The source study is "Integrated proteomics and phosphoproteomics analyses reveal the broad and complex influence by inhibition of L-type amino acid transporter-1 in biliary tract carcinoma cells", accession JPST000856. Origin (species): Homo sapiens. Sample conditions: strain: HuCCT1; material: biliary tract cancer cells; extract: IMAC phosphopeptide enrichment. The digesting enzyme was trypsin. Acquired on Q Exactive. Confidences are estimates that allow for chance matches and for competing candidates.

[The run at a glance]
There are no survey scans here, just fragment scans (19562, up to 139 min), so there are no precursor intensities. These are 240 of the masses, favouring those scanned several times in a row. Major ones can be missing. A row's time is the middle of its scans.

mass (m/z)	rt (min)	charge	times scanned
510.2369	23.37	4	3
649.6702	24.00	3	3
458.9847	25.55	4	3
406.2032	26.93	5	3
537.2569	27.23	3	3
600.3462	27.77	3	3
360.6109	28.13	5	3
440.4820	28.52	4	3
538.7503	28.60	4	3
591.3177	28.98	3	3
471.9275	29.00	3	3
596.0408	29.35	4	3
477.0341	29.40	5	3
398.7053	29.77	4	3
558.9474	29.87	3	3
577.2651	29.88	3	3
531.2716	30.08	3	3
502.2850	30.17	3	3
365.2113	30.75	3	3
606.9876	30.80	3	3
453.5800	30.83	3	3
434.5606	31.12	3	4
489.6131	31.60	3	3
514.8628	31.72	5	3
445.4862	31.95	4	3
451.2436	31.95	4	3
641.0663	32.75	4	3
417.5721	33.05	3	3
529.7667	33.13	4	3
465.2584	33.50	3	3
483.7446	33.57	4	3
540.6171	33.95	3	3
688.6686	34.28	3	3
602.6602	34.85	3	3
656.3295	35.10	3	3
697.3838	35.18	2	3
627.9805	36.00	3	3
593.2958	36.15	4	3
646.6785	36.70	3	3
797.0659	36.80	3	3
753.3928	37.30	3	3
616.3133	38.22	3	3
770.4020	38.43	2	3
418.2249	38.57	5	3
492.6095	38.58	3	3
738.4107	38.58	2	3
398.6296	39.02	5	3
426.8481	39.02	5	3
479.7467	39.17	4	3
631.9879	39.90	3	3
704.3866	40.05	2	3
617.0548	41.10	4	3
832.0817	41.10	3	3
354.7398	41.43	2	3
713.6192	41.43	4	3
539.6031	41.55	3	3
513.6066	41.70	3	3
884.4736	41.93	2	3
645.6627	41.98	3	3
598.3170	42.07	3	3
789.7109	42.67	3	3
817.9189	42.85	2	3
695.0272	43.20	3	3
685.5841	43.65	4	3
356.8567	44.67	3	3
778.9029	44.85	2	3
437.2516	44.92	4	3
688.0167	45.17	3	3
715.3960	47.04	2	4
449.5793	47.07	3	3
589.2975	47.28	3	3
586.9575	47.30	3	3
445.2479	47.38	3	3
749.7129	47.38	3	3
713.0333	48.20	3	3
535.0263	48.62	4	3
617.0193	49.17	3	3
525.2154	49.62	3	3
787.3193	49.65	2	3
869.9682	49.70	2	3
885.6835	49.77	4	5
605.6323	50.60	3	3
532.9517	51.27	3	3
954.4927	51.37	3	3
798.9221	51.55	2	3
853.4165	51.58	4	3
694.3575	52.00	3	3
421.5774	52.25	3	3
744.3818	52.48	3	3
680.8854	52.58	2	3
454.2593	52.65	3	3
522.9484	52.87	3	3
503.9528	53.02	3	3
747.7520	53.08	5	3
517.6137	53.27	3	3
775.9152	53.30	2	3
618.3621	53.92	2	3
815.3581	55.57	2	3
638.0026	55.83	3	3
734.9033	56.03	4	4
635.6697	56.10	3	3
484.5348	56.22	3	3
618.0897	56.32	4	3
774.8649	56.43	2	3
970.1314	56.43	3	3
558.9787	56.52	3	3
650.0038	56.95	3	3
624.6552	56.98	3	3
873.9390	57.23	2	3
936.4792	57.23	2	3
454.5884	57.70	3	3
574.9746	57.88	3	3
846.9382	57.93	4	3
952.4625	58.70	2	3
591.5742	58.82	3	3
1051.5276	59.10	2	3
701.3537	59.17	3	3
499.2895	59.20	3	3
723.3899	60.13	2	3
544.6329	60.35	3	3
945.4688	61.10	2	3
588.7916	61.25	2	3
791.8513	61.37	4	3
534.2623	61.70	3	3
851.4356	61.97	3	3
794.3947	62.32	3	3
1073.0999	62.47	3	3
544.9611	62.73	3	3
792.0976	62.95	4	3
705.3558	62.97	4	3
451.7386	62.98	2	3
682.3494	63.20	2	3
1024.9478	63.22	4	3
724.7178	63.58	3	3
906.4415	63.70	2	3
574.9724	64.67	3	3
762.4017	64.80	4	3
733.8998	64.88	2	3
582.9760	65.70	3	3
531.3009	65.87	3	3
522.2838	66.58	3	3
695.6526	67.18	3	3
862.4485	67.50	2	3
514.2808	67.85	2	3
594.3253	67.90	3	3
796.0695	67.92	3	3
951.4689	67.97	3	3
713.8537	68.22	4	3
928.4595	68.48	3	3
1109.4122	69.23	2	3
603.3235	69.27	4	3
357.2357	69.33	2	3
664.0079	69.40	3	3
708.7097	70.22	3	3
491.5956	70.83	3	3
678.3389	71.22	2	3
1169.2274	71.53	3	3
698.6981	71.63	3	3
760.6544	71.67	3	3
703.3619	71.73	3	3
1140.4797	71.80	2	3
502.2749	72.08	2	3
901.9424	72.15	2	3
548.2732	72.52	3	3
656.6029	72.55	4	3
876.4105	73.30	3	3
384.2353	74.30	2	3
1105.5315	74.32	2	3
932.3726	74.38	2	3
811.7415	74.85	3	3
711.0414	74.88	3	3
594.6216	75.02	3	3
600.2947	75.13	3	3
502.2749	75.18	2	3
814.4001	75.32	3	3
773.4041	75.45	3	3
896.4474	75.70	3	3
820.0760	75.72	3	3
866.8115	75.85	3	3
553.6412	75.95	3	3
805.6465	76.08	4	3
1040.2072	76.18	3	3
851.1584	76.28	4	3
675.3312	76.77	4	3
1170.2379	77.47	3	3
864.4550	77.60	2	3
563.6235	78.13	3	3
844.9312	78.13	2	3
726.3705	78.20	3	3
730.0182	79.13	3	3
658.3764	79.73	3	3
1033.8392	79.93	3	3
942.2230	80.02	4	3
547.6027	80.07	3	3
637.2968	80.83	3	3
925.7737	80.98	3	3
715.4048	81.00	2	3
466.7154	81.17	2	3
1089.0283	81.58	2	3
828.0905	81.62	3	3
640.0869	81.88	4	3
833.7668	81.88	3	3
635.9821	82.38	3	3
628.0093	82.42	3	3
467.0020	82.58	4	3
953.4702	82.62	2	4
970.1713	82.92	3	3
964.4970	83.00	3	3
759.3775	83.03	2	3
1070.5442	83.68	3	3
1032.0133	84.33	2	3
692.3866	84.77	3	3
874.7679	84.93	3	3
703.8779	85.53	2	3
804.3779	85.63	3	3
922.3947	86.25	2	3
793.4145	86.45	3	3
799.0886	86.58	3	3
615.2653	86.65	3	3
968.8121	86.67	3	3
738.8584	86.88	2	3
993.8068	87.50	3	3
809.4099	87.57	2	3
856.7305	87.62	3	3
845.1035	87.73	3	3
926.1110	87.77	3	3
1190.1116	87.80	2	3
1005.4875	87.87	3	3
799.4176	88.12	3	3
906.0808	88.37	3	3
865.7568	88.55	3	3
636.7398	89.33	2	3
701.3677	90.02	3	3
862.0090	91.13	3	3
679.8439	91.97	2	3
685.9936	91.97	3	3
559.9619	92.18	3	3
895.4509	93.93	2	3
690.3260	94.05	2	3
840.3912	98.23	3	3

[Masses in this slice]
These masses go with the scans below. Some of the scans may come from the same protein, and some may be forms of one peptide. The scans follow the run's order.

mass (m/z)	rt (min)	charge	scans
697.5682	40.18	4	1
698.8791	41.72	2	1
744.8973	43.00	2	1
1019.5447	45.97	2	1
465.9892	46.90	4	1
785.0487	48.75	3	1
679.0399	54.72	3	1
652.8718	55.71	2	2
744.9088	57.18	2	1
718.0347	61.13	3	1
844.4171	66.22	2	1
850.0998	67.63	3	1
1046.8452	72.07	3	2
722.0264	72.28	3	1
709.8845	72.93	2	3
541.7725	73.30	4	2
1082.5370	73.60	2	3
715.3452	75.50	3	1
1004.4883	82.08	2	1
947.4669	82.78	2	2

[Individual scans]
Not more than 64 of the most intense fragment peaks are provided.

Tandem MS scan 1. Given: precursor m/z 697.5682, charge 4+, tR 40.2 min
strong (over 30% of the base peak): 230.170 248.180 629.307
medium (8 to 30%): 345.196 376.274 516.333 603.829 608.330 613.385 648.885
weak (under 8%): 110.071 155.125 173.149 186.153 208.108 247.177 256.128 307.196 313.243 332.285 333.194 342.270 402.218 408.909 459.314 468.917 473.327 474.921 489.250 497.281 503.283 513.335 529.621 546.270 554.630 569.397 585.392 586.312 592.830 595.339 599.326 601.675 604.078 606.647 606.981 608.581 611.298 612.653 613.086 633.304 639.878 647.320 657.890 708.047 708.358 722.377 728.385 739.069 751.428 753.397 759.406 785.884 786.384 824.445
Sequences that fit: none found

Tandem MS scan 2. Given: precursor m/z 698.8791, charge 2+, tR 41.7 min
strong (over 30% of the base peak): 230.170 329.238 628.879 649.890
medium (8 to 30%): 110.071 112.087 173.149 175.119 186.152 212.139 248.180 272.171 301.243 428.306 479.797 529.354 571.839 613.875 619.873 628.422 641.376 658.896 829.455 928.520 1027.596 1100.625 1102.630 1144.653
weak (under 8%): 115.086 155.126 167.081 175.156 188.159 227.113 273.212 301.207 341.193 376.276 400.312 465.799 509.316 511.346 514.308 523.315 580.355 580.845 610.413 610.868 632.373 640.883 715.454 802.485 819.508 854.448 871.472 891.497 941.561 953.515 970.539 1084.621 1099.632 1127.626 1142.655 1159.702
Sequences that fit:
1. [TMT6plex]-VVTVSSRS[Phospho]PR	99%
Labelled peaks:
- 175.12: y1
- 272.17: y2
- 329.24: b1
- 428.31: b2
- 529.35: b3
- 628.42: b4
- 715.45: b5
- 802.49: b6
- 479.80: b7^2
- 341.19: y3-98
- 871.47: y8-98
- 970.54: y9-98
- 511.35: b3-18
- 610.41: b4-18
- 941.56: b7-17
- 514.31: b8-98^2
- 301.24: a1
- 400.31: a2
- 649.89: precursor-98^2
- 112.09: imm(R-17)
- 230.17: cleaved tag

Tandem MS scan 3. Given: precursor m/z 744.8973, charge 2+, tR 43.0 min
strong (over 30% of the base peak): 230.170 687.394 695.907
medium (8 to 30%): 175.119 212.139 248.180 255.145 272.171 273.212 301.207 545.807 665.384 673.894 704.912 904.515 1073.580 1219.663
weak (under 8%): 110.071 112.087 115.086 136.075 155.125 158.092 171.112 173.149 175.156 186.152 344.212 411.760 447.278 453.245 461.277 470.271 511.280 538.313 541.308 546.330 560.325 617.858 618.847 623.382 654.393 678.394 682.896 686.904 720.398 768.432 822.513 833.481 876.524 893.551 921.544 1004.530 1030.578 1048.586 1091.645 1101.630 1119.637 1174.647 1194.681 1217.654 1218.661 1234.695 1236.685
Sequences that fit:
1. [TMT6plex]-APS[Phospho]RNLAPTPR	99%
Labelled peaks:
- 175.12: y1
- 272.17: y2
- 470.27: y4
- 541.31: y5
- 654.39: y6
- 768.43: y7
- 301.21: b1
- 158.09: y1-17
- 255.15: y2-17
- 453.25: y4-17
- 545.81: y10-98^2
- 623.38: b4-98
- 921.54: b7-98
- 461.28: b7-98^2
- 1119.64: b9-98
- 560.33: b9-98^2
- 273.21: a1
- 695.91: precursor-98^2
- 112.09: imm(R-17)
- 230.17: cleaved tag

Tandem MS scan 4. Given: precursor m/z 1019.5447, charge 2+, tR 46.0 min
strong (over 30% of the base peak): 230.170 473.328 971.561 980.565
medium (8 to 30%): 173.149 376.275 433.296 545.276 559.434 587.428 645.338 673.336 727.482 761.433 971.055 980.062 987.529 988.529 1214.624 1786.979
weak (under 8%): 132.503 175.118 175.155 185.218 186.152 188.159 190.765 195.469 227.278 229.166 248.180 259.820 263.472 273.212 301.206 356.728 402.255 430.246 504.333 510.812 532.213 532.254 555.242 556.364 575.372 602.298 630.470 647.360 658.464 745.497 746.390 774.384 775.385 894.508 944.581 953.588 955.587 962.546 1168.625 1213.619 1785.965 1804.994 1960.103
Sequences that fit:
1. [TMT6plex]-K[TMT6plex]AS[Phospho]PEPEGEAAGK[TMT6plex]	99%
Labelled peaks:
- 376.28: y1
- 433.30: y2
- 504.33: y3
- 575.37: y4
- 761.43: y6
- 987.53: y8
- 1213.62: y10
- 587.43: b1
- 658.46: b2
- 727.48: b3-98
- 953.59: b5-98
- 559.43: a1
- 630.47: a2
- 555.24: int(PEGEAA)
- 230.17: cleaved tag

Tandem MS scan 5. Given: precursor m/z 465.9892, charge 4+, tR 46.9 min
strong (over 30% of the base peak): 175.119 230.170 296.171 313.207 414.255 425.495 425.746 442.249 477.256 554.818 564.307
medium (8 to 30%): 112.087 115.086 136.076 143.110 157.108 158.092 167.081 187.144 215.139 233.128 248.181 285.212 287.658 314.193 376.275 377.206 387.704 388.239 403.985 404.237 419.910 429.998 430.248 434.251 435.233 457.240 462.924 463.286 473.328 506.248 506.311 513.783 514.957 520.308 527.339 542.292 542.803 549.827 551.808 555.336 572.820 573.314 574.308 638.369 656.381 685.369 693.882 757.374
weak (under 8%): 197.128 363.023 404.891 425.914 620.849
Sequences that fit:
1. [TMT6plex]-M[Oxidation]EITIRNS[Phospho]PYRR	95%
2. [TMT6plex]-M[Oxidation]EIT[Phospho]IRNSPYRR	5%
Labelled peaks for the first candidate:
- 175.12: y1
- 296.17: y4^2
- 377.21: b1
- 506.25: b2
- 157.11: y1-18
- 158.09: y1-17
- 313.21: y2-18
- 314.19: y2-17
- 477.26: y3-17
- 574.31: y4-17
- 287.66: y4-17^2
- 387.70: y6-98^2
- 572.82: y9-98^2
- 693.88: y11-98^2
- 442.25: b2-64
- 555.34: b3-64
- 656.38: b4-64
- 112.09: imm(R-17)
- 136.08: imm(Y)
- 230.17: cleaved tag

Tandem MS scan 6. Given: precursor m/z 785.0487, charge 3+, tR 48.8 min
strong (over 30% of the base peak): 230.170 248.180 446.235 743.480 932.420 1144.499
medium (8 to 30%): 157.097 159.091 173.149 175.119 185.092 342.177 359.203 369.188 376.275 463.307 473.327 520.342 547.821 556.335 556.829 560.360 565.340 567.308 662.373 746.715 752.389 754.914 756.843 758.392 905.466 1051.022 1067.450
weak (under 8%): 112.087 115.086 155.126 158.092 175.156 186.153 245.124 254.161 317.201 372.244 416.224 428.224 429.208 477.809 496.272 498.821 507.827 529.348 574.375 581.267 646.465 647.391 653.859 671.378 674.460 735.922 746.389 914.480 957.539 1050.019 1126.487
Sequences that fit:
1. [TMT6plex]-SK[TMT6plex]S[Phospho]PRDPDANWDSPSR	99%
Labelled peaks:
- 175.12: y1
- 359.20: y3
- 446.24: y4
- 932.42: y8
- 1144.50: y10
- 756.84: y13^2
- 317.20: b1
- 674.46: b2
- 158.09: y1-17
- 245.12: y2-17
- 342.18: y3-17
- 428.22: y4-18
- 429.21: y4-17
- 1126.49: y10-18
- 743.48: b3-98
- 372.24: b3-98^2
- 498.82: b5-98^2
- 556.34: b6-98^2
- 662.37: b8-98^2
- 754.91: b10-98^2
- 905.47: b12-98^2
- 646.47: a2
- 752.39: precursor-98^3
- 157.10: int(SP-28)
- 185.09: int(SP)
- 254.16: int(PR)
- 369.19: int(PRD)
- 581.27: int(PRDPD)
- 112.09: imm(R-17)
- 159.09: imm(W)
- 230.17: cleaved tag

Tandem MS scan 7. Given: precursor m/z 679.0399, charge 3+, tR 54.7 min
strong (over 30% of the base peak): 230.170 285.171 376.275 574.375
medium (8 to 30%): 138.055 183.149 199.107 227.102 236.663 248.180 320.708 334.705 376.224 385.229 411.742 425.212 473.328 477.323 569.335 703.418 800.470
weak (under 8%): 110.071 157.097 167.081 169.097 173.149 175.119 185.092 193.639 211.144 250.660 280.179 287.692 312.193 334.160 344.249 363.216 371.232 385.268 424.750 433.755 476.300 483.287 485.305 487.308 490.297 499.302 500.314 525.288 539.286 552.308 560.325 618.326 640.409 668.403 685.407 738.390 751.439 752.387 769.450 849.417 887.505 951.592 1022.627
Sequences that fit:
1. [TMT6plex]-RNS[Phospho]VTPLASPEPTK[TMT6plex]	99%
Labelled peaks:
- 376.28: y1
- 477.32: y2
- 574.38: y3
- 287.69: y3^2
- 703.42: y4
- 800.47: y5
- 887.51: y6
- 193.64: b1^2
- 500.31: b2
- 250.66: b2^2
- 334.16: b3^2
- 539.29: b7^2
- 618.33: b9^2
- 685.41: y4-18
- 483.29: b2-17
- 569.34: b3-98
- 285.17: b3-98^2
- 668.40: b4-98
- 334.71: b4-98^2
- 769.45: b5-98
- 849.42: b5-18
- 385.23: b5-98^2
- 425.21: b5-18^2
- 433.76: b6-98^2
- 490.30: b7-98^2
- 157.10: int(SP-28)
- 167.08: int(SP-18)
- 183.15: int(PL-28)
- 185.09: int(SP)
- 199.11: int(TP)
- 211.14: int(PL)
- 227.10: int(PE)
- 312.19: int(TPL)
- 230.17: cleaved tag

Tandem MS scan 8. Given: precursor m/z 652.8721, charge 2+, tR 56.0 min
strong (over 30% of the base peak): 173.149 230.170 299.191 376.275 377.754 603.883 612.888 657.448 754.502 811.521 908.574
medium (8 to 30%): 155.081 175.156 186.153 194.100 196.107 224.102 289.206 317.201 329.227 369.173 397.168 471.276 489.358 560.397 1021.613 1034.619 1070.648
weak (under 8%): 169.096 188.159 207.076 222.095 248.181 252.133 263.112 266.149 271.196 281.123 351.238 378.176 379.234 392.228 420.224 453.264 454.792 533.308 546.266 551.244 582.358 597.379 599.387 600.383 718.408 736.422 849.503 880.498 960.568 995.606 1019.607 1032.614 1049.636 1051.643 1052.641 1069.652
Sequences that fit:
1. [TMT6plex]-S[Phospho]PGPPALK[TMT6plex]	99%
Labelled peaks:
- 376.28: y1
- 489.36: y2
- 560.40: y3
- 657.45: y4
- 329.23: y4^2
- 754.50: y5
- 377.75: y5^2
- 811.52: y6
- 908.57: y7
- 454.79: y7^2
- 397.17: b1
- 551.24: b3
- 453.26: b3-98
- 718.41: b6-98
- 369.17: a1
- 603.88: precursor-98^2
- 252.13: int(PGP)
- 266.15: int(PPA)
- 379.23: int(PPAL)
- 420.22: int(PGPPA)
- 533.31: int(PGPPAL)
- 230.17: cleaved tag

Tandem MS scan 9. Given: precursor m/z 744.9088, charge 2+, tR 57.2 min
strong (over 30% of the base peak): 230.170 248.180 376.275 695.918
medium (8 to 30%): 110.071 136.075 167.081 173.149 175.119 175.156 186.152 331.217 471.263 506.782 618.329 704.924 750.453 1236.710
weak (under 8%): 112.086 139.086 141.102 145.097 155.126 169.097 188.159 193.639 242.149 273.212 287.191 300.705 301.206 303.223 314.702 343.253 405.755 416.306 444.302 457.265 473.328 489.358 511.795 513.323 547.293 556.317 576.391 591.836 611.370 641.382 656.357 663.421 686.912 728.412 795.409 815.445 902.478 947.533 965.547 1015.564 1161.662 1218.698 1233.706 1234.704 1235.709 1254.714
Sequences that fit:
1. [TMT6plex]-TIS[Phospho]QSSSLK[TMT6plex]	99%
Labelled peaks:
- 376.28: y1
- 489.36: y2
- 576.39: y3
- 663.42: y4
- 750.45: y5
- 331.22: b1
- 444.30: b2
- 947.53: y7-98
- 513.32: b3-98
- 641.38: b4-98
- 728.41: b5-98
- 815.45: b6-98
- 902.48: b7-98
- 1015.56: b8-98
- 303.22: a1
- 416.31: a2
- 695.92: precursor-98^2
- 230.17: cleaved tag

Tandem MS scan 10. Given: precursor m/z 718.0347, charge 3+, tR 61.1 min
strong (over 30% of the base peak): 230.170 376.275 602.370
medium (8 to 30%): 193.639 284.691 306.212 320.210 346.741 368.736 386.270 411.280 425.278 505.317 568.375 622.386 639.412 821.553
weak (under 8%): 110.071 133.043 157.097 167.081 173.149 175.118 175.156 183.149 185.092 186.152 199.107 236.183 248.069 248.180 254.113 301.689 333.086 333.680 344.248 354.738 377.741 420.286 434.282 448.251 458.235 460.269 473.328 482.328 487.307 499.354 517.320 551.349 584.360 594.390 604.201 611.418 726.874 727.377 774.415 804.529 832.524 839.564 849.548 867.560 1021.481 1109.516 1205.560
Sequences that fit:
1. [TMT6plex]-RLS[Phospho]APLPSSC[Carbamidomethyl]GDPEK[TMT6plex]	99%
Labelled peaks:
- 376.28: y1
- 505.32: y2
- 602.37: y3
- 301.69: y3^2
- 774.42: y5
- 1021.48: y7
- 1205.56: y9
- 386.27: b1
- 193.64: b1^2
- 499.35: b2
- 333.68: b3^2
- 487.31: y2-18
- 584.36: y3-18
- 482.33: b2-17
- 568.38: b3-98
- 284.69: b3-98^2
- 639.41: b4-98
- 320.21: b4-98^2
- 368.74: b5-98^2
- 849.55: b6-98
- 425.28: b6-98^2
- 517.32: b8-98^2
- 726.87: b12-98^2
- 157.10: int(PS-28)
- 167.08: int(PS-18)
- 185.09: int(PS)
- 248.07: int(SC[Carbamidomethyl])
- 333.09: int(C[Carbamidomethyl]GD)
- 604.20: int(PSSC[Carbamidomethyl]GD)
- 133.04: imm(C(cam))
- 230.17: cleaved tag
- 727.38: b12-98^2 isotope

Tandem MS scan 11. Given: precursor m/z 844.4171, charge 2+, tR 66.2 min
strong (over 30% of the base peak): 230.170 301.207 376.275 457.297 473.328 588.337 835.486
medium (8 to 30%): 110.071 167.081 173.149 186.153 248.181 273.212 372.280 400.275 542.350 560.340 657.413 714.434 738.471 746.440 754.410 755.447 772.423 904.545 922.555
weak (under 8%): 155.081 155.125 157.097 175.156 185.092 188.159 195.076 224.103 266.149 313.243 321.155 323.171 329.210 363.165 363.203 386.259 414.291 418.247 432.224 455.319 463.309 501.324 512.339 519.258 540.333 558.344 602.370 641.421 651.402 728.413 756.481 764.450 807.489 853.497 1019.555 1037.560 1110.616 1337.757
Sequences that fit:
1. [TMT6plex]-AVGMPS[Phospho]PVS[Phospho]PK[TMT6plex]	99%
Labelled peaks:
- 376.28: y1
- 473.33: y2
- 301.21: b1
- 400.28: b2
- 457.30: b3
- 588.34: b4
- 455.32: y2-18
- 542.35: y3-98
- 641.42: y4-98
- 738.47: y5-98
- 754.41: b6-98
- 273.21: a1
- 372.28: a2
- 560.34: a4
- 157.10: int(VG)
- 230.17: cleaved tag

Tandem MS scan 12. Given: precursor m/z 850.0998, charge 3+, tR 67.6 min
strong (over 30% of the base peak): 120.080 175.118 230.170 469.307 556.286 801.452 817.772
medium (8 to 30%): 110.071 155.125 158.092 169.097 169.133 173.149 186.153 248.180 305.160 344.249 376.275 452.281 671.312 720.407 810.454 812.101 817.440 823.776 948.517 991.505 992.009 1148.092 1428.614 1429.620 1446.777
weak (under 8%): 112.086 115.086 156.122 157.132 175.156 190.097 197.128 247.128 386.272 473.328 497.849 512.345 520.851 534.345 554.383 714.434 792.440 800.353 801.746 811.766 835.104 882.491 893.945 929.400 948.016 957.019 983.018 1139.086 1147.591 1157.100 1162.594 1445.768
Sequences that fit:
1. [TMT6plex]-RT[Phospho]PVK[TMT6plex]PSSVEEEDSFFR	85%
2. [TMT6plex]-RTPVK[TMT6plex]PS[Phospho]SVEEEDSFFR	5%
Labelled peaks for the first candidate:
- 175.12: y1
- 556.29: y4
- 671.31: y5
- 800.35: y6
- 929.40: y7
- 1428.61: y12
- 991.51: y15^2
- 386.27: b1
- 810.45: b10^2
- 158.09: y1-17
- 305.16: y2-17
- 469.31: b2-98
- 801.45: b10-18^2
- 948.02: b13-98^2
- 817.44: precursor-98^3
- 554.38: int(PVK[TMT6plex])
- 112.09: imm(R-17)
- 120.08: imm(F)
- 230.17: cleaved tag
- 948.52: b13-98^2 isotope
- 992.01: y15^2 isotope
- 1429.62: y12 isotope

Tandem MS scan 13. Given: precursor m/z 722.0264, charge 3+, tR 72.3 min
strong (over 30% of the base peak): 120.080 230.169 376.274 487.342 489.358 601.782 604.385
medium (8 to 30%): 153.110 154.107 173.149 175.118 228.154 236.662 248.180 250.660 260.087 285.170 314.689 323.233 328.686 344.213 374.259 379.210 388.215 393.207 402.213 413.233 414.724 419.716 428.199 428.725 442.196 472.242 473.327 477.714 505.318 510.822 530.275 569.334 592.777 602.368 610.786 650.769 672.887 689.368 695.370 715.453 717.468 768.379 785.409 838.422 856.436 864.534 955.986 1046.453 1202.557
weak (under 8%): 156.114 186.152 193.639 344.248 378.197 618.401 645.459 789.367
Sequences that fit:
1. [TMT6plex]-RNS[Phospho]SEASSGDFLDLK[TMT6plex]	98%
Labelled peaks:
- 376.27: y1
- 489.36: y2
- 604.39: y3
- 717.47: y4
- 864.53: y5
- 193.64: b1^2
- 250.66: b2^2
- 442.20: b5^2
- 477.71: b6^2
- 650.77: b10^2
- 569.33: b3-98
- 285.17: b3-98^2
- 328.69: b4-98^2
- 785.41: b5-98
- 393.21: b5-98^2
- 856.44: b6-98
- 428.73: b6-98^2
- 472.24: b7-98^2
- 1202.56: b10-98
- 601.78: b10-98^2
- 789.37: b13-98^2
- 689.37: precursor-98^3
- 260.09: int(SGD)
- 120.08: imm(F)
- 230.17: cleaved tag

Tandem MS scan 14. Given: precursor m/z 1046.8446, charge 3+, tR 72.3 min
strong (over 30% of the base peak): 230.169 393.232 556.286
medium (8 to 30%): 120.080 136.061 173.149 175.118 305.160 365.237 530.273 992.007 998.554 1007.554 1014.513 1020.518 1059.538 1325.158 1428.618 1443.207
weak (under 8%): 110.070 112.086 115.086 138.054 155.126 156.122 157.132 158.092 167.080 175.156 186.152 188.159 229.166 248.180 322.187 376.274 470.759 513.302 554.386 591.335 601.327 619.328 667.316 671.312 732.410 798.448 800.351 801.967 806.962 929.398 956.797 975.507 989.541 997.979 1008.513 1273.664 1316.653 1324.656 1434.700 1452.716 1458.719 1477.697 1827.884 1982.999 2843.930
Compared with scan 12, the neutral mass is about 590.23 Da heavier. Shared peaks include that scan's y1, y4, y5, y6, y7 and y12.
Sequences that fit:
1. [TMT6plex]-YPESNRT[Phospho]PVK[TMT6plex]PSSVEEEDSFFR	80%
2. [TMT6plex]-YPES[Phospho]NRTPVK[TMT6plex]PSSVEEEDSFFR	10%
Labelled peaks for the first candidate:
- 175.12: y1
- 322.19: y2
- 556.29: y4
- 671.31: y5
- 800.35: y6
- 929.40: y7
- 1428.62: y12
- 393.23: b1
- 619.33: b3
- 158.09: y1-17
- 305.16: y2-17
- 1324.66: y21-98^2
- 1059.54: b7-98
- 530.27: b7-98^2
- 806.96: b10-98^2
- 365.24: a1
- 591.34: a3
- 554.39: int(PVK[TMT6plex])
- 112.09: imm(R-17)
- 120.08: imm(F)
- 230.17: cleaved tag
- 1325.16: y21-98^2 isotope

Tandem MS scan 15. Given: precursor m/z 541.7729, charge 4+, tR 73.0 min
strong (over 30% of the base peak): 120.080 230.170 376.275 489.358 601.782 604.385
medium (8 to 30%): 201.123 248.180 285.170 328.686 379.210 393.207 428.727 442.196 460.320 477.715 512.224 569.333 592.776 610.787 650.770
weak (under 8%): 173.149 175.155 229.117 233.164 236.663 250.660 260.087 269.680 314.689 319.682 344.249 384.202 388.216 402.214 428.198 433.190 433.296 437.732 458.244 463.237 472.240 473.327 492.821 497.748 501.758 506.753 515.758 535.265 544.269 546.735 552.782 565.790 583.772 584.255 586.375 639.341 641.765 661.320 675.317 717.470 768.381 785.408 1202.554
Same neutral mass as scan 13, at another charge. Recurring here: scan 13's b2^2, b5^2, b6^2, b10^2, y1, y2, y3 and y4.
Sequences that fit:
1. [TMT6plex]-RNS[Phospho]SEASSGDFLDLK[TMT6plex]	95%
Labelled peaks:
- 376.28: y1
- 489.36: y2
- 604.39: y3
- 717.47: y4
- 250.66: b2^2
- 442.20: b5^2
- 477.72: b6^2
- 650.77: b10^2
- 586.38: y3-18
- 569.33: b3-98
- 285.17: b3-98^2
- 328.69: b4-98^2
- 785.41: b5-98
- 393.21: b5-98^2
- 433.19: b5-18^2
- 428.73: b6-98^2
- 472.24: b7-98^2
- 512.22: b7-18^2
- 515.76: b8-98^2
- 544.27: b9-98^2
- 584.26: b9-18^2
- 1202.55: b10-98
- 601.78: b10-98^2
- 641.77: b10-18^2
- 675.32: b11-98^2
- 201.12: int(LD-28)
- 229.12: int(LD)
- 260.09: int(SGD)
- 120.08: imm(F)
- 230.17: cleaved tag

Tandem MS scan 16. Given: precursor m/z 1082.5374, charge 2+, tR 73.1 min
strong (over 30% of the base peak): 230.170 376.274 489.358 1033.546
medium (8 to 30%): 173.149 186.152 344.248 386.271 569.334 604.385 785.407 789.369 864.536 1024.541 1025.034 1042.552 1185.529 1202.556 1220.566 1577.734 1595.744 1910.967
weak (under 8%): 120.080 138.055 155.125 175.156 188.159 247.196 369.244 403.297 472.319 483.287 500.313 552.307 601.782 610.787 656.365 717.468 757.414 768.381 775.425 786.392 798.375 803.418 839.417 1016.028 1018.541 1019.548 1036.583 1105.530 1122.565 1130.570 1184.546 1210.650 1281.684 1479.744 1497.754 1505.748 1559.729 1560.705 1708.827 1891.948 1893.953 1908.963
Same neutral mass as scan 15, at another charge and at about the same time. Recurring here: that scan's y1, y2, y3 and y4.
Sequences that fit:
1. [TMT6plex]-RNS[Phospho]SEASSGDFLDLK[TMT6plex]	99%
Labelled peaks:
- 376.27: y1
- 489.36: y2
- 604.39: y3
- 717.47: y4
- 864.54: y5
- 1036.58: y7
- 1210.65: y9
- 1281.68: y10
- 1497.75: y12
- 386.27: b1
- 500.31: b2
- 1019.55: y7-17
- 1479.74: y12-18
- 483.29: b2-17
- 569.33: b3-98
- 656.37: b4-98
- 785.41: b5-98
- 1202.56: b10-98
- 601.78: b10-98^2
- 1577.73: b13-98
- 789.37: b13-98^2
- 472.32: a2
- 1033.55: precursor-98^2
- 120.08: imm(F)
- 230.17: cleaved tag

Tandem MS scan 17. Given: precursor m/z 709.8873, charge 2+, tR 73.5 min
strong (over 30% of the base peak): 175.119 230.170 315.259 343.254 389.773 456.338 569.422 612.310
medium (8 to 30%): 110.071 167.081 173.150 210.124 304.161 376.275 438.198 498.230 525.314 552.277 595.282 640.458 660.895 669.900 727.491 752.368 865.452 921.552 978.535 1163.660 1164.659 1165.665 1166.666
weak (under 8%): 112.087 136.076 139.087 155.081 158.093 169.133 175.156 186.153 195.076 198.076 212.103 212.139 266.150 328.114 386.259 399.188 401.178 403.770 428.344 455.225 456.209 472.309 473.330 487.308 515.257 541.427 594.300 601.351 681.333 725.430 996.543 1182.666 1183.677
Sequences that fit:
1. [TMT6plex]-LLLAS[Phospho]PPNER	99%
Labelled peaks:
- 175.12: y1
- 304.16: y2
- 515.26: y4
- 612.31: y5
- 343.25: b1
- 456.34: b2
- 569.42: b3
- 640.46: b4
- 158.09: y1-17
- 401.18: y3-17
- 498.23: y4-17
- 594.30: y5-18
- 595.28: y5-17
- 681.33: y6-98
- 752.37: y7-98
- 865.45: y8-98
- 978.54: y9-98
- 315.26: a1
- 428.34: a2
- 541.43: a3
- 660.90: precursor-98^2
- 212.10: int(PN)
- 438.20: int(PPNE)
- 112.09: imm(R-17)
- 230.17: cleaved tag

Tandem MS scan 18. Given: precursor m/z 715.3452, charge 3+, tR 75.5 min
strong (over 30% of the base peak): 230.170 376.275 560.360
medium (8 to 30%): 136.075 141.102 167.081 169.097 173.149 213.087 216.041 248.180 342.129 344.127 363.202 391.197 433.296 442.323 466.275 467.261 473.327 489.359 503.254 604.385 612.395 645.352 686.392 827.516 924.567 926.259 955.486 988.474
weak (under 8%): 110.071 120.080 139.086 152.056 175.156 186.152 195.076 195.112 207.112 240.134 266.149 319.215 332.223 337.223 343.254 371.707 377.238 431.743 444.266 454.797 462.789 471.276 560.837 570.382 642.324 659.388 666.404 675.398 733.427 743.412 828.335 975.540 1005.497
Sequences that fit:
1. [TMT6plex]-FERPMDYY[Phospho]EDLK[TMT6plex]	55%
2. [TMT6plex]-FERPMDY[Phospho]YEDLK[TMT6plex]	45%
Labelled peaks for the first candidate:
- 376.28: y1
- 489.36: y2
- 604.39: y3
- 733.43: y4
- 377.24: b1
- 1005.50: b6
- 503.25: b6^2
- 828.34: b10^2
- 645.35: b3-17
- 371.71: b4-17^2
- 988.47: b6-17
- 344.13: int(PMD)
- 120.08: imm(F)
- 136.08: imm(Y)
- 216.04: imm(Y(ph))
- 230.17: cleaved tag

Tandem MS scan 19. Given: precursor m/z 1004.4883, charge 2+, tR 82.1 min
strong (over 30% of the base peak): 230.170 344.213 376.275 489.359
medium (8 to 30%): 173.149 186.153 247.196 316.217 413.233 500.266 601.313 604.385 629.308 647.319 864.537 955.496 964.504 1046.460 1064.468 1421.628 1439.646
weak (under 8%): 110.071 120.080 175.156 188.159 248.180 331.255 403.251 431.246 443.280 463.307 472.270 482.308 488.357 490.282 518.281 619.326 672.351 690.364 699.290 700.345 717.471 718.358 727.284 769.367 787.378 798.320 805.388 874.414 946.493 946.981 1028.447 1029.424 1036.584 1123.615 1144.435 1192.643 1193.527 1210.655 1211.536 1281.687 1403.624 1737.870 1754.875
Relative to scan 13, this peptide measures about 156.10 Da lighter. Recurring here: that scan's y1, y2, y3, y4 and y5.
Sequences that fit:
1. [TMT6plex]-NSS[Phospho]EASSGDFLDLK[TMT6plex]	85%
2. [TMT6plex]-NS[Phospho]SEASSGDFLDLK[TMT6plex]	10%
Labelled peaks for the first candidate:
- 376.28: y1
- 489.36: y2
- 604.39: y3
- 717.47: y4
- 864.54: y5
- 1036.58: y7
- 1123.62: y8
- 1210.66: y9
- 1281.69: y10
- 344.21: b1
- 431.25: b2
- 727.28: b4
- 798.32: b5
- 1144.44: b9
- 1192.64: y9-18
- 413.23: b2-18
- 500.27: b3-98
- 629.31: b4-98
- 700.35: b5-98
- 787.38: b6-98
- 874.41: b7-98
- 1046.46: b9-98
- 1193.53: b10-98
- 1421.63: b12-98
- 316.22: a1
- 403.25: a2
- 699.29: a4
- 955.50: precursor-98^2
- 120.08: imm(F)
- 230.17: cleaved tag

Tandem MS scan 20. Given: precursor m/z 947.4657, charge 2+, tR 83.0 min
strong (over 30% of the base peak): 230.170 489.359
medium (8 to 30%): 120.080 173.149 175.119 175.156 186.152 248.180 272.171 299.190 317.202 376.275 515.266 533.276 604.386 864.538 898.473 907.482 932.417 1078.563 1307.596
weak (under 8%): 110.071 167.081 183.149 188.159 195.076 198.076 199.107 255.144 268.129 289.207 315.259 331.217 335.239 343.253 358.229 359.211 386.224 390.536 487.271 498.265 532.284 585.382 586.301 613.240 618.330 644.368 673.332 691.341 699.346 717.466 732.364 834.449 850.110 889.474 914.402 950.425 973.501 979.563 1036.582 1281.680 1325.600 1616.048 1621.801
Compared with scan 19, this peptide measures about 114.05 Da lighter. Shared peaks include scan 19's y1, y2, y3, y4, y5, y7 and y10. Moved by the same mass: that scan's b2 to 317.20 (b1 here), b4 to 613.24 (b3 here).
Sequences that fit:
1. [TMT6plex]-SS[Phospho]EASSGDFLDLK[TMT6plex]	65%
2. [TMT6plex]-S[Phospho]SEASSGDFLDLK[TMT6plex]	30%
Labelled peaks for the first candidate:
- 376.28: y1
- 489.36: y2
- 604.39: y3
- 717.47: y4
- 864.54: y5
- 979.56: y6
- 1036.58: y7
- 1281.68: y10
- 317.20: b1
- 613.24: b3
- 386.22: b2-98
- 515.27: b3-98
- 586.30: b4-98
- 673.33: b5-98
- 932.42: b8-98
- 1307.60: b11-98
- 289.21: a1
- 898.47: precursor-98^2
- 120.08: imm(F)
- 230.17: cleaved tag

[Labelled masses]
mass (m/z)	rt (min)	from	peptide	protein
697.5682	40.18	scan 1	not assigned	-
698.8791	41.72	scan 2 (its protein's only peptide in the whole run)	[TMT6plex]-VVTVSSRS[Phospho]PR	CRAMP1 (rests on one peptide)
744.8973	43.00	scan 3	[TMT6plex]-APS[Phospho]RNLAPTPR	IRF2BP1
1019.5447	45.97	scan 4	[TMT6plex]-K[TMT6plex]AS[Phospho]PEPEGEAAGK[TMT6plex]	IRF2BP1
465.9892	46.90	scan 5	[TMT6plex]-M[Oxidation]EITIRNS[Phospho]PYRR (site uncertain)	CDK11B (or a close relative)
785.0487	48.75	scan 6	[TMT6plex]-SK[TMT6plex]S[Phospho]PRDPDANWDSPSR	AFF4
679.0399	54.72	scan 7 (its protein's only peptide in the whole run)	[TMT6plex]-RNS[Phospho]VTPLASPEPTK[TMT6plex]	PFKFB3 (rests on one peptide)
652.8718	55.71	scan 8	[TMT6plex]-S[Phospho]PGPPALK[TMT6plex]	IRF2BP1
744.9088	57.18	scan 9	[TMT6plex]-TIS[Phospho]QSSSLK[TMT6plex]	AFF4
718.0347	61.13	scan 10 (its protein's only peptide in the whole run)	[TMT6plex]-RLS[Phospho]APLPSSC[Carbamidomethyl]GDPEK[TMT6plex]	RNF31 (rests on one peptide)
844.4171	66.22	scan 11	[TMT6plex]-AVGMPS[Phospho]PVS[Phospho]PK[TMT6plex]	AFF4
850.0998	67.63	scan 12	[TMT6plex]-RT[Phospho]PVK[TMT6plex]PSSVEEEDSFFR (site uncertain)	AFF4
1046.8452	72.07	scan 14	[TMT6plex]-YPESNRT[Phospho]PVK[TMT6plex]PSSVEEEDSFFR (site uncertain)	AFF4
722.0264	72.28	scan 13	[TMT6plex]-RNS[Phospho]SEASSGDFLDLK[TMT6plex]	JPT1
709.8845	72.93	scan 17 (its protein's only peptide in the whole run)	[TMT6plex]-LLLAS[Phospho]PPNER	ARHGAP29 (rests on one peptide)
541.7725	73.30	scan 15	[TMT6plex]-RNS[Phospho]SEASSGDFLDLK[TMT6plex]	JPT1
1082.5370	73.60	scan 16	[TMT6plex]-RNS[Phospho]SEASSGDFLDLK[TMT6plex]	JPT1
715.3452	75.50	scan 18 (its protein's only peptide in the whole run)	[TMT6plex]-FERPMDYY[Phospho]EDLK[TMT6plex] (site uncertain)	NECTIN3 (rests on one peptide)
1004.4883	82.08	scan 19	[TMT6plex]-NSS[Phospho]EASSGDFLDLK[TMT6plex] (site uncertain)	JPT1
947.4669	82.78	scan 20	[TMT6plex]-SS[Phospho]EASSGDFLDLK[TMT6plex] (site uncertain)	JPT1

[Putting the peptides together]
- Scans 3, 4 and 8: 3 peptides of Interferon regulatory factor 2-binding protein 1 (IRF2BP1, Q8IU81). These scans cover residues 66-73, 369-379 and 382-394 of its 584 residues.
- Scans 6, 9, 11, 12 and 14: 5 peptides of AF4/FMR2 family member 4 (AFF4, Q9UHB7). These scans cover residues 210-225, 668-689, 834-842 and 1050-1060 of its 1163 residues.
- Scans 13, 15, 16, 19 and 20: 3 peptides of Jupiter microtubule associated homolog 1 (JPT1, Q9UK76). These scans cover residues 85-99 of its 154 residues.